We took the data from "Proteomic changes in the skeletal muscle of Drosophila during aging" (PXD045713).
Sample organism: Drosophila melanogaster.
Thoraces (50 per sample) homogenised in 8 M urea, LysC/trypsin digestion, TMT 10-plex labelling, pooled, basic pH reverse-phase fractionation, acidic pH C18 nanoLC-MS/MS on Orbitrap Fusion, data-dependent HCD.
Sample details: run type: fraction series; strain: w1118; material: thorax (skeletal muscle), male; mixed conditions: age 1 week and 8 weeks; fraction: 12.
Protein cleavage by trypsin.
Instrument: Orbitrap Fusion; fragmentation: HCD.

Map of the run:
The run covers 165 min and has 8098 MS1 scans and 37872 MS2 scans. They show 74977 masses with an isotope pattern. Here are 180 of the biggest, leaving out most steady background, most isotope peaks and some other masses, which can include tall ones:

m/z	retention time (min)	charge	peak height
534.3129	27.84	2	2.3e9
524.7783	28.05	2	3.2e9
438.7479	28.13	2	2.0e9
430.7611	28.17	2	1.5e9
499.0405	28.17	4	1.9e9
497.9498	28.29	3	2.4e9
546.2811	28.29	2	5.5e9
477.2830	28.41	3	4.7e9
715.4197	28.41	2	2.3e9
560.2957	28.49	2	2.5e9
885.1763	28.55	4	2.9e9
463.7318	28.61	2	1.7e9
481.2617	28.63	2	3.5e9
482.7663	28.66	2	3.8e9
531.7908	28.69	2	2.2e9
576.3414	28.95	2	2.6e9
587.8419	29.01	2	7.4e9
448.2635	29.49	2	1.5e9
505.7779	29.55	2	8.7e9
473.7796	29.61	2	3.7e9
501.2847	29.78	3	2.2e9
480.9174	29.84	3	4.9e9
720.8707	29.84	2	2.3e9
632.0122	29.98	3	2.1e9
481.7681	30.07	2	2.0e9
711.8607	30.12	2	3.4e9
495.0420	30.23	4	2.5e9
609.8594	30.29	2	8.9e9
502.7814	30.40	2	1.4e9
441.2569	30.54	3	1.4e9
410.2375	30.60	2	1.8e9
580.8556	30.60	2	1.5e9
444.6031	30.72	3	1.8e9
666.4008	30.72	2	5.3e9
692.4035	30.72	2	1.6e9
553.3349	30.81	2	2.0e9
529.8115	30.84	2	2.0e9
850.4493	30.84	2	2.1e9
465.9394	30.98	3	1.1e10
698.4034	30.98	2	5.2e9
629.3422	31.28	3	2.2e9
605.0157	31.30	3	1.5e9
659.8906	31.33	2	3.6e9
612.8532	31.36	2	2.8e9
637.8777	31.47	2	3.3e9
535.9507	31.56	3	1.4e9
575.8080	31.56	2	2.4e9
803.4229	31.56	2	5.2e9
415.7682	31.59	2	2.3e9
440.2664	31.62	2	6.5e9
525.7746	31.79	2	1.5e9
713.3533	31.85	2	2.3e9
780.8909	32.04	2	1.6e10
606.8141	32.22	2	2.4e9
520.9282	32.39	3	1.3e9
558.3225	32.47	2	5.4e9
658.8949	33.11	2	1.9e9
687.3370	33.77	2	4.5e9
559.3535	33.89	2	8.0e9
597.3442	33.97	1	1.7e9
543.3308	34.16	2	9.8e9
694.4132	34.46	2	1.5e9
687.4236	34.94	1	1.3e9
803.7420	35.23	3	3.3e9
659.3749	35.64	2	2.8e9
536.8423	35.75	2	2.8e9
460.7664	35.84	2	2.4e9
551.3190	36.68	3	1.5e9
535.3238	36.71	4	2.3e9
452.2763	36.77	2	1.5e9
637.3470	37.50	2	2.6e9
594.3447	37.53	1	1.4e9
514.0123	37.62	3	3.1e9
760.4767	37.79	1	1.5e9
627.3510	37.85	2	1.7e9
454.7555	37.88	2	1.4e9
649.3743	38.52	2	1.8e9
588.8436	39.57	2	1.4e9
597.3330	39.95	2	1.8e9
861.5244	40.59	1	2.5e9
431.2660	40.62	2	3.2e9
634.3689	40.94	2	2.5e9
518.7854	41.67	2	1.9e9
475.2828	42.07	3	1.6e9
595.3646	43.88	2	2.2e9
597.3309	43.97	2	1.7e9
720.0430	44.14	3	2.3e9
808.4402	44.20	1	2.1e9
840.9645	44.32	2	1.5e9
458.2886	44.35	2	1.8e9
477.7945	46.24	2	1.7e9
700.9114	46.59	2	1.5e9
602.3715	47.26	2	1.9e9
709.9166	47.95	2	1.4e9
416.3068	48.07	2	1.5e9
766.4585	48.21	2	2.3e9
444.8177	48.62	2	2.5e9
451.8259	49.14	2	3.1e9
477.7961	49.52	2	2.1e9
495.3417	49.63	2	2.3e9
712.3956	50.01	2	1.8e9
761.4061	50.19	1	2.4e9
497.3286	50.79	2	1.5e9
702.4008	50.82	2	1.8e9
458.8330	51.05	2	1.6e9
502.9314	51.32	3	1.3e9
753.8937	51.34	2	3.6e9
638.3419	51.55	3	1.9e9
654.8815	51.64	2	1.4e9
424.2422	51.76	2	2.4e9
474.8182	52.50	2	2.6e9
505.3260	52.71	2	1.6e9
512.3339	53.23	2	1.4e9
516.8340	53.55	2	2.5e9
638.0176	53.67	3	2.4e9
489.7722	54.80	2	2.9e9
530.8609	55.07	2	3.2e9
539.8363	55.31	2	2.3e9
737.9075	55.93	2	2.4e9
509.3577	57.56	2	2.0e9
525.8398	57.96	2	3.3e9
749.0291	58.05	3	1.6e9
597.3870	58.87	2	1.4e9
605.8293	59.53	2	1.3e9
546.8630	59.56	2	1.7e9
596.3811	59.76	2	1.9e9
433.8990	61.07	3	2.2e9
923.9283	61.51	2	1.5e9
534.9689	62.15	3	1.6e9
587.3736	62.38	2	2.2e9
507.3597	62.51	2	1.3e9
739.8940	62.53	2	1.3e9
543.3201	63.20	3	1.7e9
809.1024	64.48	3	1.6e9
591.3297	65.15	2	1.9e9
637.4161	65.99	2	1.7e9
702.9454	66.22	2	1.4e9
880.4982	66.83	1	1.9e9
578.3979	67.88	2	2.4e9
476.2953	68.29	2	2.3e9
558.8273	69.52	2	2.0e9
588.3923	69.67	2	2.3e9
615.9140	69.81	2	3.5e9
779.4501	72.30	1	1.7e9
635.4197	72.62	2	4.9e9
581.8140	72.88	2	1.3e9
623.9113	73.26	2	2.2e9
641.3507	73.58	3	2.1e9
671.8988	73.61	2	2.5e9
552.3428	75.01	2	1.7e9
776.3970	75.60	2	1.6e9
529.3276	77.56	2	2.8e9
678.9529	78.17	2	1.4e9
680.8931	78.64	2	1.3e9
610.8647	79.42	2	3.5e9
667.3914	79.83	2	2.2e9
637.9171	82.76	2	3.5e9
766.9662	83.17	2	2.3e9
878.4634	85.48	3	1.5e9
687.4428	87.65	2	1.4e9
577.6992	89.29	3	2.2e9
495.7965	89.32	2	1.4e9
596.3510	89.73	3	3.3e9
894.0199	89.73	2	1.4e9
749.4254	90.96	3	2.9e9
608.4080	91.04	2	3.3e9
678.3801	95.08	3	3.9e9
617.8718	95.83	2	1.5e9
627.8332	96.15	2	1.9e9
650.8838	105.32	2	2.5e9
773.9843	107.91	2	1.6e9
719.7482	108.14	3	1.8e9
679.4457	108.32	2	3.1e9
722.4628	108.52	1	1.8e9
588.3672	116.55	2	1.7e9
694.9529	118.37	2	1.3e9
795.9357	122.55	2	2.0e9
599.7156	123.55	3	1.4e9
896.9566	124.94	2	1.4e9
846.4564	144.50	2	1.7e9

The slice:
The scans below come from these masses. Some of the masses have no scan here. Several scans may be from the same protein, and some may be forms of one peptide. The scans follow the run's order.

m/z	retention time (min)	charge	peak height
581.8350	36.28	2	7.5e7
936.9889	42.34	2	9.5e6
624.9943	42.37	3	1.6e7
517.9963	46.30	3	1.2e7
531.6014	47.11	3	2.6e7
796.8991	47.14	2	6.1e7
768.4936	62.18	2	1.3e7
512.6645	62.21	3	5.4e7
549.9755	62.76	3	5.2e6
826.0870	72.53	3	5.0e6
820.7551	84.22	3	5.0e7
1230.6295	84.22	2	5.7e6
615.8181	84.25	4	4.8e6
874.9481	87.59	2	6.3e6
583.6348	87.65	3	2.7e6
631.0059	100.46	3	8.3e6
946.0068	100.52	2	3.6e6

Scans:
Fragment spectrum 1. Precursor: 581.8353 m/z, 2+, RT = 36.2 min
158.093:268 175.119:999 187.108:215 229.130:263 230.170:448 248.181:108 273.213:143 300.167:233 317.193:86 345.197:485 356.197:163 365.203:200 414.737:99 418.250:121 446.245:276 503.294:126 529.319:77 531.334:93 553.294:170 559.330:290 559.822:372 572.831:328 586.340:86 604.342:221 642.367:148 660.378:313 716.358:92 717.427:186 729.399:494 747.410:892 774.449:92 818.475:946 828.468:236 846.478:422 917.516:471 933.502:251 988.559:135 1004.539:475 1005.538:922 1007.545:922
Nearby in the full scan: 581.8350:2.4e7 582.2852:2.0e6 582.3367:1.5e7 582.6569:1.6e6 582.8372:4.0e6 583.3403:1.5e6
Assignment: (tmt)-DTLTSVAAR (99%)
Explained peaks: y1 at 175.119; y3 at 317.193; y5 at 503.294; y6 at 604.342; y7 at 717.427; y8 at 818.475; b1 at 345.197; b2 at 446.245; b3 at 559.330; b4 at 660.378; b5 at 747.410; b6 at 846.478; b7 at 917.516; b8 at 988.559; y1-NH3 at 158.093; y2-NH3 at 229.130; y3-NH3 at 300.167; b4-H2O at 642.367; b5-H2O at 729.399; b6-H2O at 828.468; a2 at 418.250; a3 at 531.334; prec-H2O++ at 572.831; int(SV) at 187.108; intact tag at 230.170

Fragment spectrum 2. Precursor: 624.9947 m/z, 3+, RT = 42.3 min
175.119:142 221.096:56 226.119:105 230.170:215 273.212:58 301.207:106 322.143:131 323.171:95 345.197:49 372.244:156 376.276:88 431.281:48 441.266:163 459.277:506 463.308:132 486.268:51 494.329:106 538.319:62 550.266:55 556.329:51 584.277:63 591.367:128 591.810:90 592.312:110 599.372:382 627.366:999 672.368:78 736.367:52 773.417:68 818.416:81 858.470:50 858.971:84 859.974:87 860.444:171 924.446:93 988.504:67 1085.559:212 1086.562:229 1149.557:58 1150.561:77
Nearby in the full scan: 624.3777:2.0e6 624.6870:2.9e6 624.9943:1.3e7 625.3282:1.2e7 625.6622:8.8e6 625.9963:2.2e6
Assignment: (tmt)-AASPAPPQSTSVLM(ox)DR (99%)
Explained peaks: y1 at 175.119; y4 at 550.266; y6 at 736.367; y8 at 924.446; y10 at 1149.557; b1 at 301.207; b2 at 372.244; b3 at 459.277; b4 at 556.329; b5 at 627.366; y4-CH4SO at 486.268; y6-CH4SO at 672.368; y7-CH4SO at 773.417; y8-CH4SO at 860.444; y9-CH4SO at 988.504; y10-CH4SO at 1085.559; b3-H2O at 441.266; b4-H2O at 538.319; a1 at 273.212; a3 at 431.281; a5 at 599.372; int(PQ) at 226.119; int(PPQ) at 323.171; intact tag at 230.170; y10-CH4SO isotope at 1086.562; y10 isotope at 1150.561

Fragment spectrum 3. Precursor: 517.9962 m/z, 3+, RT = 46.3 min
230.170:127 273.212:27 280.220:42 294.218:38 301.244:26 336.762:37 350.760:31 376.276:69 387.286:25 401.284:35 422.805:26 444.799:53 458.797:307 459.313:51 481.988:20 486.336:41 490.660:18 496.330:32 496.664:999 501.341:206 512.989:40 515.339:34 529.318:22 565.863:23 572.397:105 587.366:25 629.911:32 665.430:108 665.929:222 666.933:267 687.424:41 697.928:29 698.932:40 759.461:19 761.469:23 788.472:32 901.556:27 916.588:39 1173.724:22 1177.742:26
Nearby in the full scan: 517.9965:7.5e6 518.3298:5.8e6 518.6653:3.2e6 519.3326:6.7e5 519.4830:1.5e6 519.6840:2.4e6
Assignment: (tmt)-K(tmt)LTDIM(ox)K(tmt) (99%)
Explained peaks: y1 at 376.276; b1++ at 294.218; b2++ at 350.760; b3++ at 401.284; b4 at 916.588; b4++ at 458.797; b5++ at 515.339; y2-CH4SO at 459.313; y3-CH4SO at 572.397; y4-CH4SO at 687.424; y5-CH4SO at 788.472; y6-CH4SO at 901.556; prec-CH4SO+++ at 496.664; intact tag at 230.170

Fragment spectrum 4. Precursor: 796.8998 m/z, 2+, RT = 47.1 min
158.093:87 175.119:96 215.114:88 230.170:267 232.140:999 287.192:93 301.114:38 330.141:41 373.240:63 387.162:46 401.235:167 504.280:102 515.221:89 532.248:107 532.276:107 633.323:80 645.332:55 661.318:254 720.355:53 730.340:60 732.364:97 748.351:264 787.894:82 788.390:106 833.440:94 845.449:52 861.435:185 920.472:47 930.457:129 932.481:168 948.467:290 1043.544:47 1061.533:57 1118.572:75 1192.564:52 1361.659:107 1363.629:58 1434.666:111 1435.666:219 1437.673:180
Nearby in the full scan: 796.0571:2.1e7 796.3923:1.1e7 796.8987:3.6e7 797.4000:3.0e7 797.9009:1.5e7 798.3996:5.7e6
Assignment: (tmt)-GNMESLSIGAGDGR (99%)
Explained peaks: y1 at 175.119; y2 at 232.140; y6 at 532.248; y7 at 645.332; y8 at 732.364; y9 at 845.449; y10 at 932.481; y12 at 1192.564; b1 at 287.192; b2 at 401.235; b3 at 532.276; b4 at 661.318; b5 at 748.351; b6 at 861.435; b7 at 948.467; b9 at 1118.572; b12 at 1361.659; y1-NH3 at 158.093; y2-NH3 at 215.114; y3-NH3 at 330.141; y4-NH3 at 387.162; y6-NH3 at 515.221; b5-H2O at 730.340; b7-H2O at 930.457; b8-H2O at 1043.544; a2 at 373.240; a3 at 504.280; a4 at 633.323; a5 at 720.355; a6 at 833.440; a7 at 920.472; prec-H2O++ at 787.894; prec-NH3++ at 788.390; int(GAGD) at 301.114; intact tag at 230.170

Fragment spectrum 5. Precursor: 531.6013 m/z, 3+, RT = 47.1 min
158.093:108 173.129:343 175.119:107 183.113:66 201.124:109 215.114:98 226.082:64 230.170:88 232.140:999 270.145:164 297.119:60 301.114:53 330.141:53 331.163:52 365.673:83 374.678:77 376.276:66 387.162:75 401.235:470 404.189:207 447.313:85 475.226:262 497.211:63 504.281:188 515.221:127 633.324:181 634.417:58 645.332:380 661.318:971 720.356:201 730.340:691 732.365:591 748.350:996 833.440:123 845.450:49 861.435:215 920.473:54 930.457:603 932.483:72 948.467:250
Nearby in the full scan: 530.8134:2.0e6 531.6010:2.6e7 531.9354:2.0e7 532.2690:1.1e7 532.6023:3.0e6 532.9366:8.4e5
The same neutral mass as scan 4, in a different charge state and at about the same time. Recurring here: scan 4's b6, b7, y1, y2, y7, y8, y9 and y10.
Assignment: (tmt)-GNMESLSIGAGDGR (99%)
Explained peaks: y1 at 175.119; y2 at 232.140; y4 at 404.189; y5 at 475.226; y7 at 645.332; y8 at 732.365; y9 at 845.450; y10 at 932.483; b2 at 401.235; b4 at 661.318; b5 at 748.350; b6 at 861.435; b7 at 948.467; y1-NH3 at 158.093; y2-NH3 at 215.114; y3-NH3 at 330.141; y4-NH3 at 387.162; y6-NH3 at 515.221; b5-H2O at 730.340; b7-H2O at 930.457; a3 at 504.281; a4 at 633.324; a5 at 720.356; a6 at 833.440; a7 at 920.473; int(SL-CO) at 173.129; int(SL-H2O) at 183.113; int(SL) at 201.124; int(GAGD) at 301.114; intact tag at 230.170

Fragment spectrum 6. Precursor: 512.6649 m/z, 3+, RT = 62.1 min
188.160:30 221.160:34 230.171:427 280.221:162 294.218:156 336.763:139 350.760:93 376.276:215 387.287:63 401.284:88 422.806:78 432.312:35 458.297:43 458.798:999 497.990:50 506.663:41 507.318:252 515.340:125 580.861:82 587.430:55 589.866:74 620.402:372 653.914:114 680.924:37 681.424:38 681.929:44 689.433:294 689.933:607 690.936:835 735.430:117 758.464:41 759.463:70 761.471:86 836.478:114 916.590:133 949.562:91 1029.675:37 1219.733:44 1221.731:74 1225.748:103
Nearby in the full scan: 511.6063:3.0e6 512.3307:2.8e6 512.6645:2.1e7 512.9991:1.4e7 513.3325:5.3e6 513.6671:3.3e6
Compared with scan 3, the neutral mass is about 15.99 Da lighter. Shared peaks include scan 3's b1++, b2++, b3++, b4, b4++, b5++ and y1.
Assignment: (tmt)-K(tmt)LTDIMK(tmt) (99%)
Explained peaks: y1 at 376.276; y2 at 507.318; y3 at 620.402; y4 at 735.430; y5 at 836.478; y6 at 949.562; b1 at 587.430; b1++ at 294.218; b2++ at 350.760; b3++ at 401.284; b4 at 916.590; b4++ at 458.798; b5 at 1029.675; b5++ at 515.340; b6++ at 580.861; prec-H2O+++ at 506.663; intact tag at 230.171

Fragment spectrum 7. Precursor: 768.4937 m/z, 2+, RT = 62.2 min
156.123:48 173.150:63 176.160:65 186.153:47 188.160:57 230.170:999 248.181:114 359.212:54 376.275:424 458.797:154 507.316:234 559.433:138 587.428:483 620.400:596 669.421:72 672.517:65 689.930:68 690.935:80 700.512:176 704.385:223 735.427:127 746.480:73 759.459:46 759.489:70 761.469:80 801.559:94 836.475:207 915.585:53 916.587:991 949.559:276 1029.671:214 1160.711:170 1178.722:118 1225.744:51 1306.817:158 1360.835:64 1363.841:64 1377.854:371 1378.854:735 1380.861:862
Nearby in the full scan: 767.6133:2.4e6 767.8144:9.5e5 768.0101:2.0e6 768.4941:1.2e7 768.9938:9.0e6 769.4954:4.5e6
The same neutral mass as scan 6, at another charge and at about the same time. The peaks in common include scan 6's b4++, b5, y1, y2, y3, y4, y5 and y6.
Assignment: (tmt)-K(tmt)LTDIMK(tmt) (99%)
Explained peaks: y1 at 376.275; y2 at 507.316; y3 at 620.400; y4 at 735.427; y5 at 836.475; y6 at 949.559; b1 at 587.428; b2 at 700.512; b3 at 801.559; b4 at 916.587; b4++ at 458.797; b5 at 1029.671; b6 at 1160.711; y4-H2O++ at 359.212; a1 at 559.433; a2 at 672.517; prec-H2O++ at 759.489; intact tag at 230.170

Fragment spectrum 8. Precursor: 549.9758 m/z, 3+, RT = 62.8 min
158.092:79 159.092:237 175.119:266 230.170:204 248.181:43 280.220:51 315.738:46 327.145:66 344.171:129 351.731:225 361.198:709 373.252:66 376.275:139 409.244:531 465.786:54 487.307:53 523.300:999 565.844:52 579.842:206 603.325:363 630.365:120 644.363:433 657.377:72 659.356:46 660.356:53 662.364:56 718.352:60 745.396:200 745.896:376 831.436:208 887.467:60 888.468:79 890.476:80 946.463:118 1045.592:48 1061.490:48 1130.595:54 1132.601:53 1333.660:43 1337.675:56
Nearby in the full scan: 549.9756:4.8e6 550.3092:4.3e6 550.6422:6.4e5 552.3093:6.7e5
Assignment: (tmt)-K(tmt)DDLDLEWR (99%)
Explained peaks: y1 at 175.119; y2 at 361.198; y4 at 603.325; y5 at 718.352; y6 at 831.436; y7 at 946.463; y8 at 1061.490; b2++ at 351.731; b3++ at 409.244; b4++ at 465.786; b5 at 1045.592; b5++ at 523.300; b6++ at 579.842; b7++ at 644.363; y1-NH3 at 158.092; y2-NH3 at 344.171; imm W at 159.092; intact tag at 230.170

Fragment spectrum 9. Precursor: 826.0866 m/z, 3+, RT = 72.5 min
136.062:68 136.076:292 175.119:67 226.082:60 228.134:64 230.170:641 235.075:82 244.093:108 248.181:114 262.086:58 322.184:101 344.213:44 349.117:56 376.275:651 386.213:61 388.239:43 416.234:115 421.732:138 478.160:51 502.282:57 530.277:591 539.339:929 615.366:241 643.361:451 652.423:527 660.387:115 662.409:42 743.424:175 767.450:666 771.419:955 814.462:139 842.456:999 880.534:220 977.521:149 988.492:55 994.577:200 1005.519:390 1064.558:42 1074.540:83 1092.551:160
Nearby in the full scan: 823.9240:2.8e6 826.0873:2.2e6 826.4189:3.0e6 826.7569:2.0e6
Assignment: (tmt)-GENLQAYSM(ox)NENLDIYK(tmt) (99%)
Explained peaks: y1 at 376.275; y2 at 539.339; y3 at 652.423; y4 at 767.450; y5 at 880.534; y6 at 994.577; b2 at 416.234; b3 at 530.277; b4 at 643.361; b5 at 771.419; b6 at 842.456; b7 at 1005.519; b8 at 1092.551; b7-NH3 at 988.492; b8-H2O at 1074.540; a2 at 388.239; a3 at 502.282; a4 at 615.366; a5 at 743.424; a6 at 814.462; a7 at 977.521; a8 at 1064.558; int(EN-H2O) at 226.082; int(NL) at 228.134; int(SM(ox)) at 235.075; int(EN) at 244.093; int(M(ox)N) at 262.086; int(SM(ox)N) at 349.117; int(SM(ox)NE) at 478.160; imm Y at 136.076; intact tag at 230.170

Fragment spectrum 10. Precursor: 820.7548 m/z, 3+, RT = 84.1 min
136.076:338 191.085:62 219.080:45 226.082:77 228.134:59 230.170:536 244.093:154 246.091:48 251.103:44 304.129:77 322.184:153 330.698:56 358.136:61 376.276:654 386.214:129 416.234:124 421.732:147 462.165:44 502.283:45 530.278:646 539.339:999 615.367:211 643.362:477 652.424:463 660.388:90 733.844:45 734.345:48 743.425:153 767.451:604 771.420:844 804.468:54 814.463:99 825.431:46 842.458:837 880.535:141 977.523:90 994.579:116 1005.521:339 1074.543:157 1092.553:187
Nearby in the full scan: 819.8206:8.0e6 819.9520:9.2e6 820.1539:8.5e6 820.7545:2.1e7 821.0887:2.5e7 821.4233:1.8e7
Compared with scan 9, this peptide measures about 16.00 Da lighter. Shared peaks include scan 9's b7, b8, y1, y2, y3, y4, y5 and y6.
Assignment: (tmt)-GENLQAYSMNENLDIYK(tmt) (99%)
Explained peaks: y1 at 376.276; y2 at 539.339; y3 at 652.424; y4 at 767.451; y5 at 880.535; y6 at 994.579; b2 at 416.234; b3 at 530.278; b4 at 643.362; b5 at 771.420; b6 at 842.458; b7 at 1005.521; b8 at 1092.553; b6-NH3 at 825.431; b8-H2O at 1074.543; a3 at 502.283; a4 at 615.367; a5 at 743.425; a6 at 814.463; a7 at 977.523; int(SM-CO) at 191.085; int(SM) at 219.080; int(EN-H2O) at 226.082; int(NL) at 228.134; int(EN) at 244.093; int(MN) at 246.091; int(YS) at 251.103; int(NEN) at 358.136; int(SMNE) at 462.165; imm Y at 136.076; intact tag at 230.170

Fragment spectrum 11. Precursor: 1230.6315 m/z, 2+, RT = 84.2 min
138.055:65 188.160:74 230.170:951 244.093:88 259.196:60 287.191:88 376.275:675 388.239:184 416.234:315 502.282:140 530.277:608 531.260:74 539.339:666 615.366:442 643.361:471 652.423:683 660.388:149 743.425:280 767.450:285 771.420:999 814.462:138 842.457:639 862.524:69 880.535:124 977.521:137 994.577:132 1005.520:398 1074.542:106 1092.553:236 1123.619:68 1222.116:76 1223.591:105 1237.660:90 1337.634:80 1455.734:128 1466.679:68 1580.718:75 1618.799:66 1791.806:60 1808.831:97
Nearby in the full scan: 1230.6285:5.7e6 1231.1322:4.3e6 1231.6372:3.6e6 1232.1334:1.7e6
The same neutral mass as scan 10, in a different charge state and at about the same time. Recurring here: scan 10's b7, b8, y1, y2, y3, y4, y5 and y6.
Assignment: (tmt)-GENLQAYSMNENLDIYK(tmt) (99%)
Explained peaks: y1 at 376.275; y2 at 539.339; y3 at 652.423; y4 at 767.450; y5 at 880.535; y6 at 994.577; y7 at 1123.619; y8 at 1237.660; y10 at 1455.734; y11 at 1618.799; b1 at 287.191; b2 at 416.234; b3 at 530.277; b4 at 643.361; b5 at 771.420; b6 at 842.457; b7 at 1005.520; b8 at 1092.553; b9 at 1223.591; b10 at 1337.634; b11 at 1466.679; b12 at 1580.718; b14 at 1808.831; y5-H2O at 862.524; b8-H2O at 1074.542; b14-NH3 at 1791.806; a1 at 259.196; a2 at 388.239; a3 at 502.282; a4 at 615.366; a5 at 743.425; a6 at 814.462; a7 at 977.521; prec-NH3++ at 1222.116; int(EN) at 244.093; intact tag at 230.170

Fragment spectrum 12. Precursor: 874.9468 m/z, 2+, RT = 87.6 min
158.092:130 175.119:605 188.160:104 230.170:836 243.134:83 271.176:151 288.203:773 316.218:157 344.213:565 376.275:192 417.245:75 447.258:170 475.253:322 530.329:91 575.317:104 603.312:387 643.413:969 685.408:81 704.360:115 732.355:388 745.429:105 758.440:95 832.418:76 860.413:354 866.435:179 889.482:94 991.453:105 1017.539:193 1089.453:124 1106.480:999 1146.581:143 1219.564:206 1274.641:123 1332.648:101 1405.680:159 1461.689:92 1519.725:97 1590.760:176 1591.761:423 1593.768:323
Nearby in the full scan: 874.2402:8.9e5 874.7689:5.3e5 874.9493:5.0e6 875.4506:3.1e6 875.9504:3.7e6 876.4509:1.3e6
Assignment: (tmt)-NMQEQMDILELR (99%)
Explained peaks: y1 at 175.119; y2 at 288.203; y3 at 417.245; y4 at 530.329; y5 at 643.413; y6 at 758.440; y7 at 889.482; y8 at 1017.539; y9 at 1146.581; y10 at 1274.641; y11 at 1405.680; b1 at 344.213; b2 at 475.253; b3 at 603.312; b4 at 732.355; b5 at 860.413; b6 at 991.453; b7 at 1106.480; b8 at 1219.564; b9 at 1332.648; b10 at 1461.689; y1-NH3 at 158.092; y2-NH3 at 271.176; b7-NH3 at 1089.453; a1 at 316.218; a2 at 447.258; a3 at 575.317; a4 at 704.360; a5 at 832.418; prec-NH3++ at 866.435; int(LE) at 243.134; intact tag at 230.170

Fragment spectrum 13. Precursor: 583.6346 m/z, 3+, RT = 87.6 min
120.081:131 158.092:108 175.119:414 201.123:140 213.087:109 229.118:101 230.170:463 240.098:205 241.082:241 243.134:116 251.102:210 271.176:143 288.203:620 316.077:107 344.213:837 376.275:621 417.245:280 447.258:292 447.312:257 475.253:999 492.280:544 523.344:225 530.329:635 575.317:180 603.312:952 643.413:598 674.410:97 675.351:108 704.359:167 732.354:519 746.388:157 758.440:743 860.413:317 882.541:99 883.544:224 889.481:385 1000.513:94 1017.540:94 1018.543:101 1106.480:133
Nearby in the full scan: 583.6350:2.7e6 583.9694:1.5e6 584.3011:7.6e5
The same neutral mass as scan 12, in a different charge state and at about the same time. The peaks in common include scan 12's y1, y2, y3, y4, y5, y6, y7 and y8.
Assignment: (tmt)-NMQEQMDILELR (99%)
Explained peaks: y1 at 175.119; y2 at 288.203; y3 at 417.245; y4 at 530.329; y5 at 643.413; y6 at 758.440; y7 at 889.481; y8 at 1017.540; b1 at 344.213; b2 at 475.253; b3 at 603.312; b4 at 732.354; b5 at 860.413; b7 at 1106.480; y1-NH3 at 158.092; y2-NH3 at 271.176; y8-NH3 at 1000.513; a2 at 447.258; a3 at 575.317; a4 at 704.359; int(DI-CO) at 201.123; int(DI) at 229.118; int(LE) at 243.134; intact tag at 230.170; y8 isotope at 1018.543

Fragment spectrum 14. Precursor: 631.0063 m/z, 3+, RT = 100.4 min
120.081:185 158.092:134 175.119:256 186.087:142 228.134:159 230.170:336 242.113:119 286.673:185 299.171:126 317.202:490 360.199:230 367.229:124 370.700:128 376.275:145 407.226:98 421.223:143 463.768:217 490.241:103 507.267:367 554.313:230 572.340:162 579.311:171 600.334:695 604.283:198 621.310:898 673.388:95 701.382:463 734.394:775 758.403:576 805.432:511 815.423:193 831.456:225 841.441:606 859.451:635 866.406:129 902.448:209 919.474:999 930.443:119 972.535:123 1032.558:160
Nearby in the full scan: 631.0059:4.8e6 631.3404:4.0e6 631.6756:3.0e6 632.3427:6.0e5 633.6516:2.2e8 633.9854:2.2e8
Assignment: (tmt)-SPWTGTLNALNFGQR (99%)
Explained peaks: y1 at 175.119; y3 at 360.199; y4 at 507.267; y5 at 621.310; y6 at 734.394; y7 at 805.432; y8 at 919.474; y9 at 1032.558; b1 at 317.202; b3 at 600.334; b4 at 701.382; b5 at 758.403; b6 at 859.451; b7 at 972.535; y1-NH3 at 158.092; y4-NH3 at 490.241; y5-NH3 at 604.283; y8-NH3 at 902.448; b6-H2O at 841.441; a3 at 572.340; a4 at 673.388; a6 at 831.456; int(NA) at 186.087; int(LN) at 228.134; int(LNA) at 299.171; imm F at 120.081; intact tag at 230.170

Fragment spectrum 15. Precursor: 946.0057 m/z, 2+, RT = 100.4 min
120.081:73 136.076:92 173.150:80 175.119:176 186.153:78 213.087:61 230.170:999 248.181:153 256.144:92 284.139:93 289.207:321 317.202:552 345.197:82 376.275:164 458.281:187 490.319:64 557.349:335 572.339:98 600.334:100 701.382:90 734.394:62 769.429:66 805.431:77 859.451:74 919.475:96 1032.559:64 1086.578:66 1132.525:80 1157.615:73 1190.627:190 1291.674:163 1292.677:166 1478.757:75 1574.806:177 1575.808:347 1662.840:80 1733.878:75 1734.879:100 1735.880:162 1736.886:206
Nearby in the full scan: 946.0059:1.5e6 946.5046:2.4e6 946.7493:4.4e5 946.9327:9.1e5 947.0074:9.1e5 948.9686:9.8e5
Same neutral mass as scan 14, in a different charge state and at about the same time. Shared peaks include that scan's b3, b4, b6, y1, y6, y7, y8 and y9.
Assignment: (tmt)-SPWTGTLNALNFGQR (99%)
Explained peaks: y1 at 175.119; y6 at 734.394; y7 at 805.431; y8 at 919.475; y9 at 1032.559; y11 at 1190.627; y12 at 1291.674; y14 at 1574.806; b1 at 317.202; b3 at 600.334; b4 at 701.382; b6 at 859.451; b8 at 1086.578; b9 at 1157.615; a1 at 289.207; a3 at 572.339; imm F at 120.081; intact tag at 230.170; y12 isotope at 1292.677

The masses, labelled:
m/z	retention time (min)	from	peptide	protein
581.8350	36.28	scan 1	(tmt)-DTLTSVAAR	mtd
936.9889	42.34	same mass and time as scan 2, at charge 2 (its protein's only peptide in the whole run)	(tmt)-AASPAPPQSTSVLM(ox)DR	EG:152A3.3 (rests on one peptide)
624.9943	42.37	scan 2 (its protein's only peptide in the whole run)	(tmt)-AASPAPPQSTSVLM(ox)DR	EG:152A3.3 (rests on one peptide)
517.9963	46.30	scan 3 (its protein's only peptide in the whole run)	(tmt)-K(tmt)LTDIM(ox)K(tmt)	anon2A5 (rests on one peptide)
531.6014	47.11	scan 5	(tmt)-GNMESLSIGAGDGR	mtd
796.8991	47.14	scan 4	(tmt)-GNMESLSIGAGDGR	mtd
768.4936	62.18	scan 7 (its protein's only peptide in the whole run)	(tmt)-K(tmt)LTDIMK(tmt)	anon2A5 (rests on one peptide)
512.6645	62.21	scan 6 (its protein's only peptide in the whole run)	(tmt)-K(tmt)LTDIMK(tmt)	anon2A5 (rests on one peptide)
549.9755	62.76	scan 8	(tmt)-K(tmt)DDLDLEWR	PlexA
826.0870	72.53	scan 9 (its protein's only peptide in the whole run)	(tmt)-GENLQAYSM(ox)NENLDIYK(tmt)	Idgf2 (rests on one peptide)
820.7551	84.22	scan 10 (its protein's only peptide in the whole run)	(tmt)-GENLQAYSMNENLDIYK(tmt)	Idgf2 (rests on one peptide)
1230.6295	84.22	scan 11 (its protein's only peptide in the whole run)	(tmt)-GENLQAYSMNENLDIYK(tmt)	Idgf2 (rests on one peptide)
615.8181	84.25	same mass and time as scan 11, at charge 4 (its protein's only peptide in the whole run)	(tmt)-GENLQAYSMNENLDIYK(tmt)	Idgf2 (rests on one peptide)
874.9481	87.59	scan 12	(tmt)-NMQEQMDILELR	PlexA
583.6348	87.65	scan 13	(tmt)-NMQEQMDILELR	PlexA
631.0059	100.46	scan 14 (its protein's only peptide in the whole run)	(tmt)-SPWTGTLNALNFGQR	Est-Q (rests on one peptide)
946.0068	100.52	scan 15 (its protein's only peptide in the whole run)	(tmt)-SPWTGTLNALNFGQR	Est-Q (rests on one peptide)

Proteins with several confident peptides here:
- Scans 1, 4 and 5: 2 peptides of Oxidation resistance protein 1 (mtd, A0A0B4K620). These scans cover residues 335-343 and 1289-1302 of its 1344 residues.
- Scans 8, 12 and 13: 2 peptides of Plexin A, isoform A (PlexA, Q9V491). These scans cover residues 1315-1326 and 1598-1606 of its 1945 residues.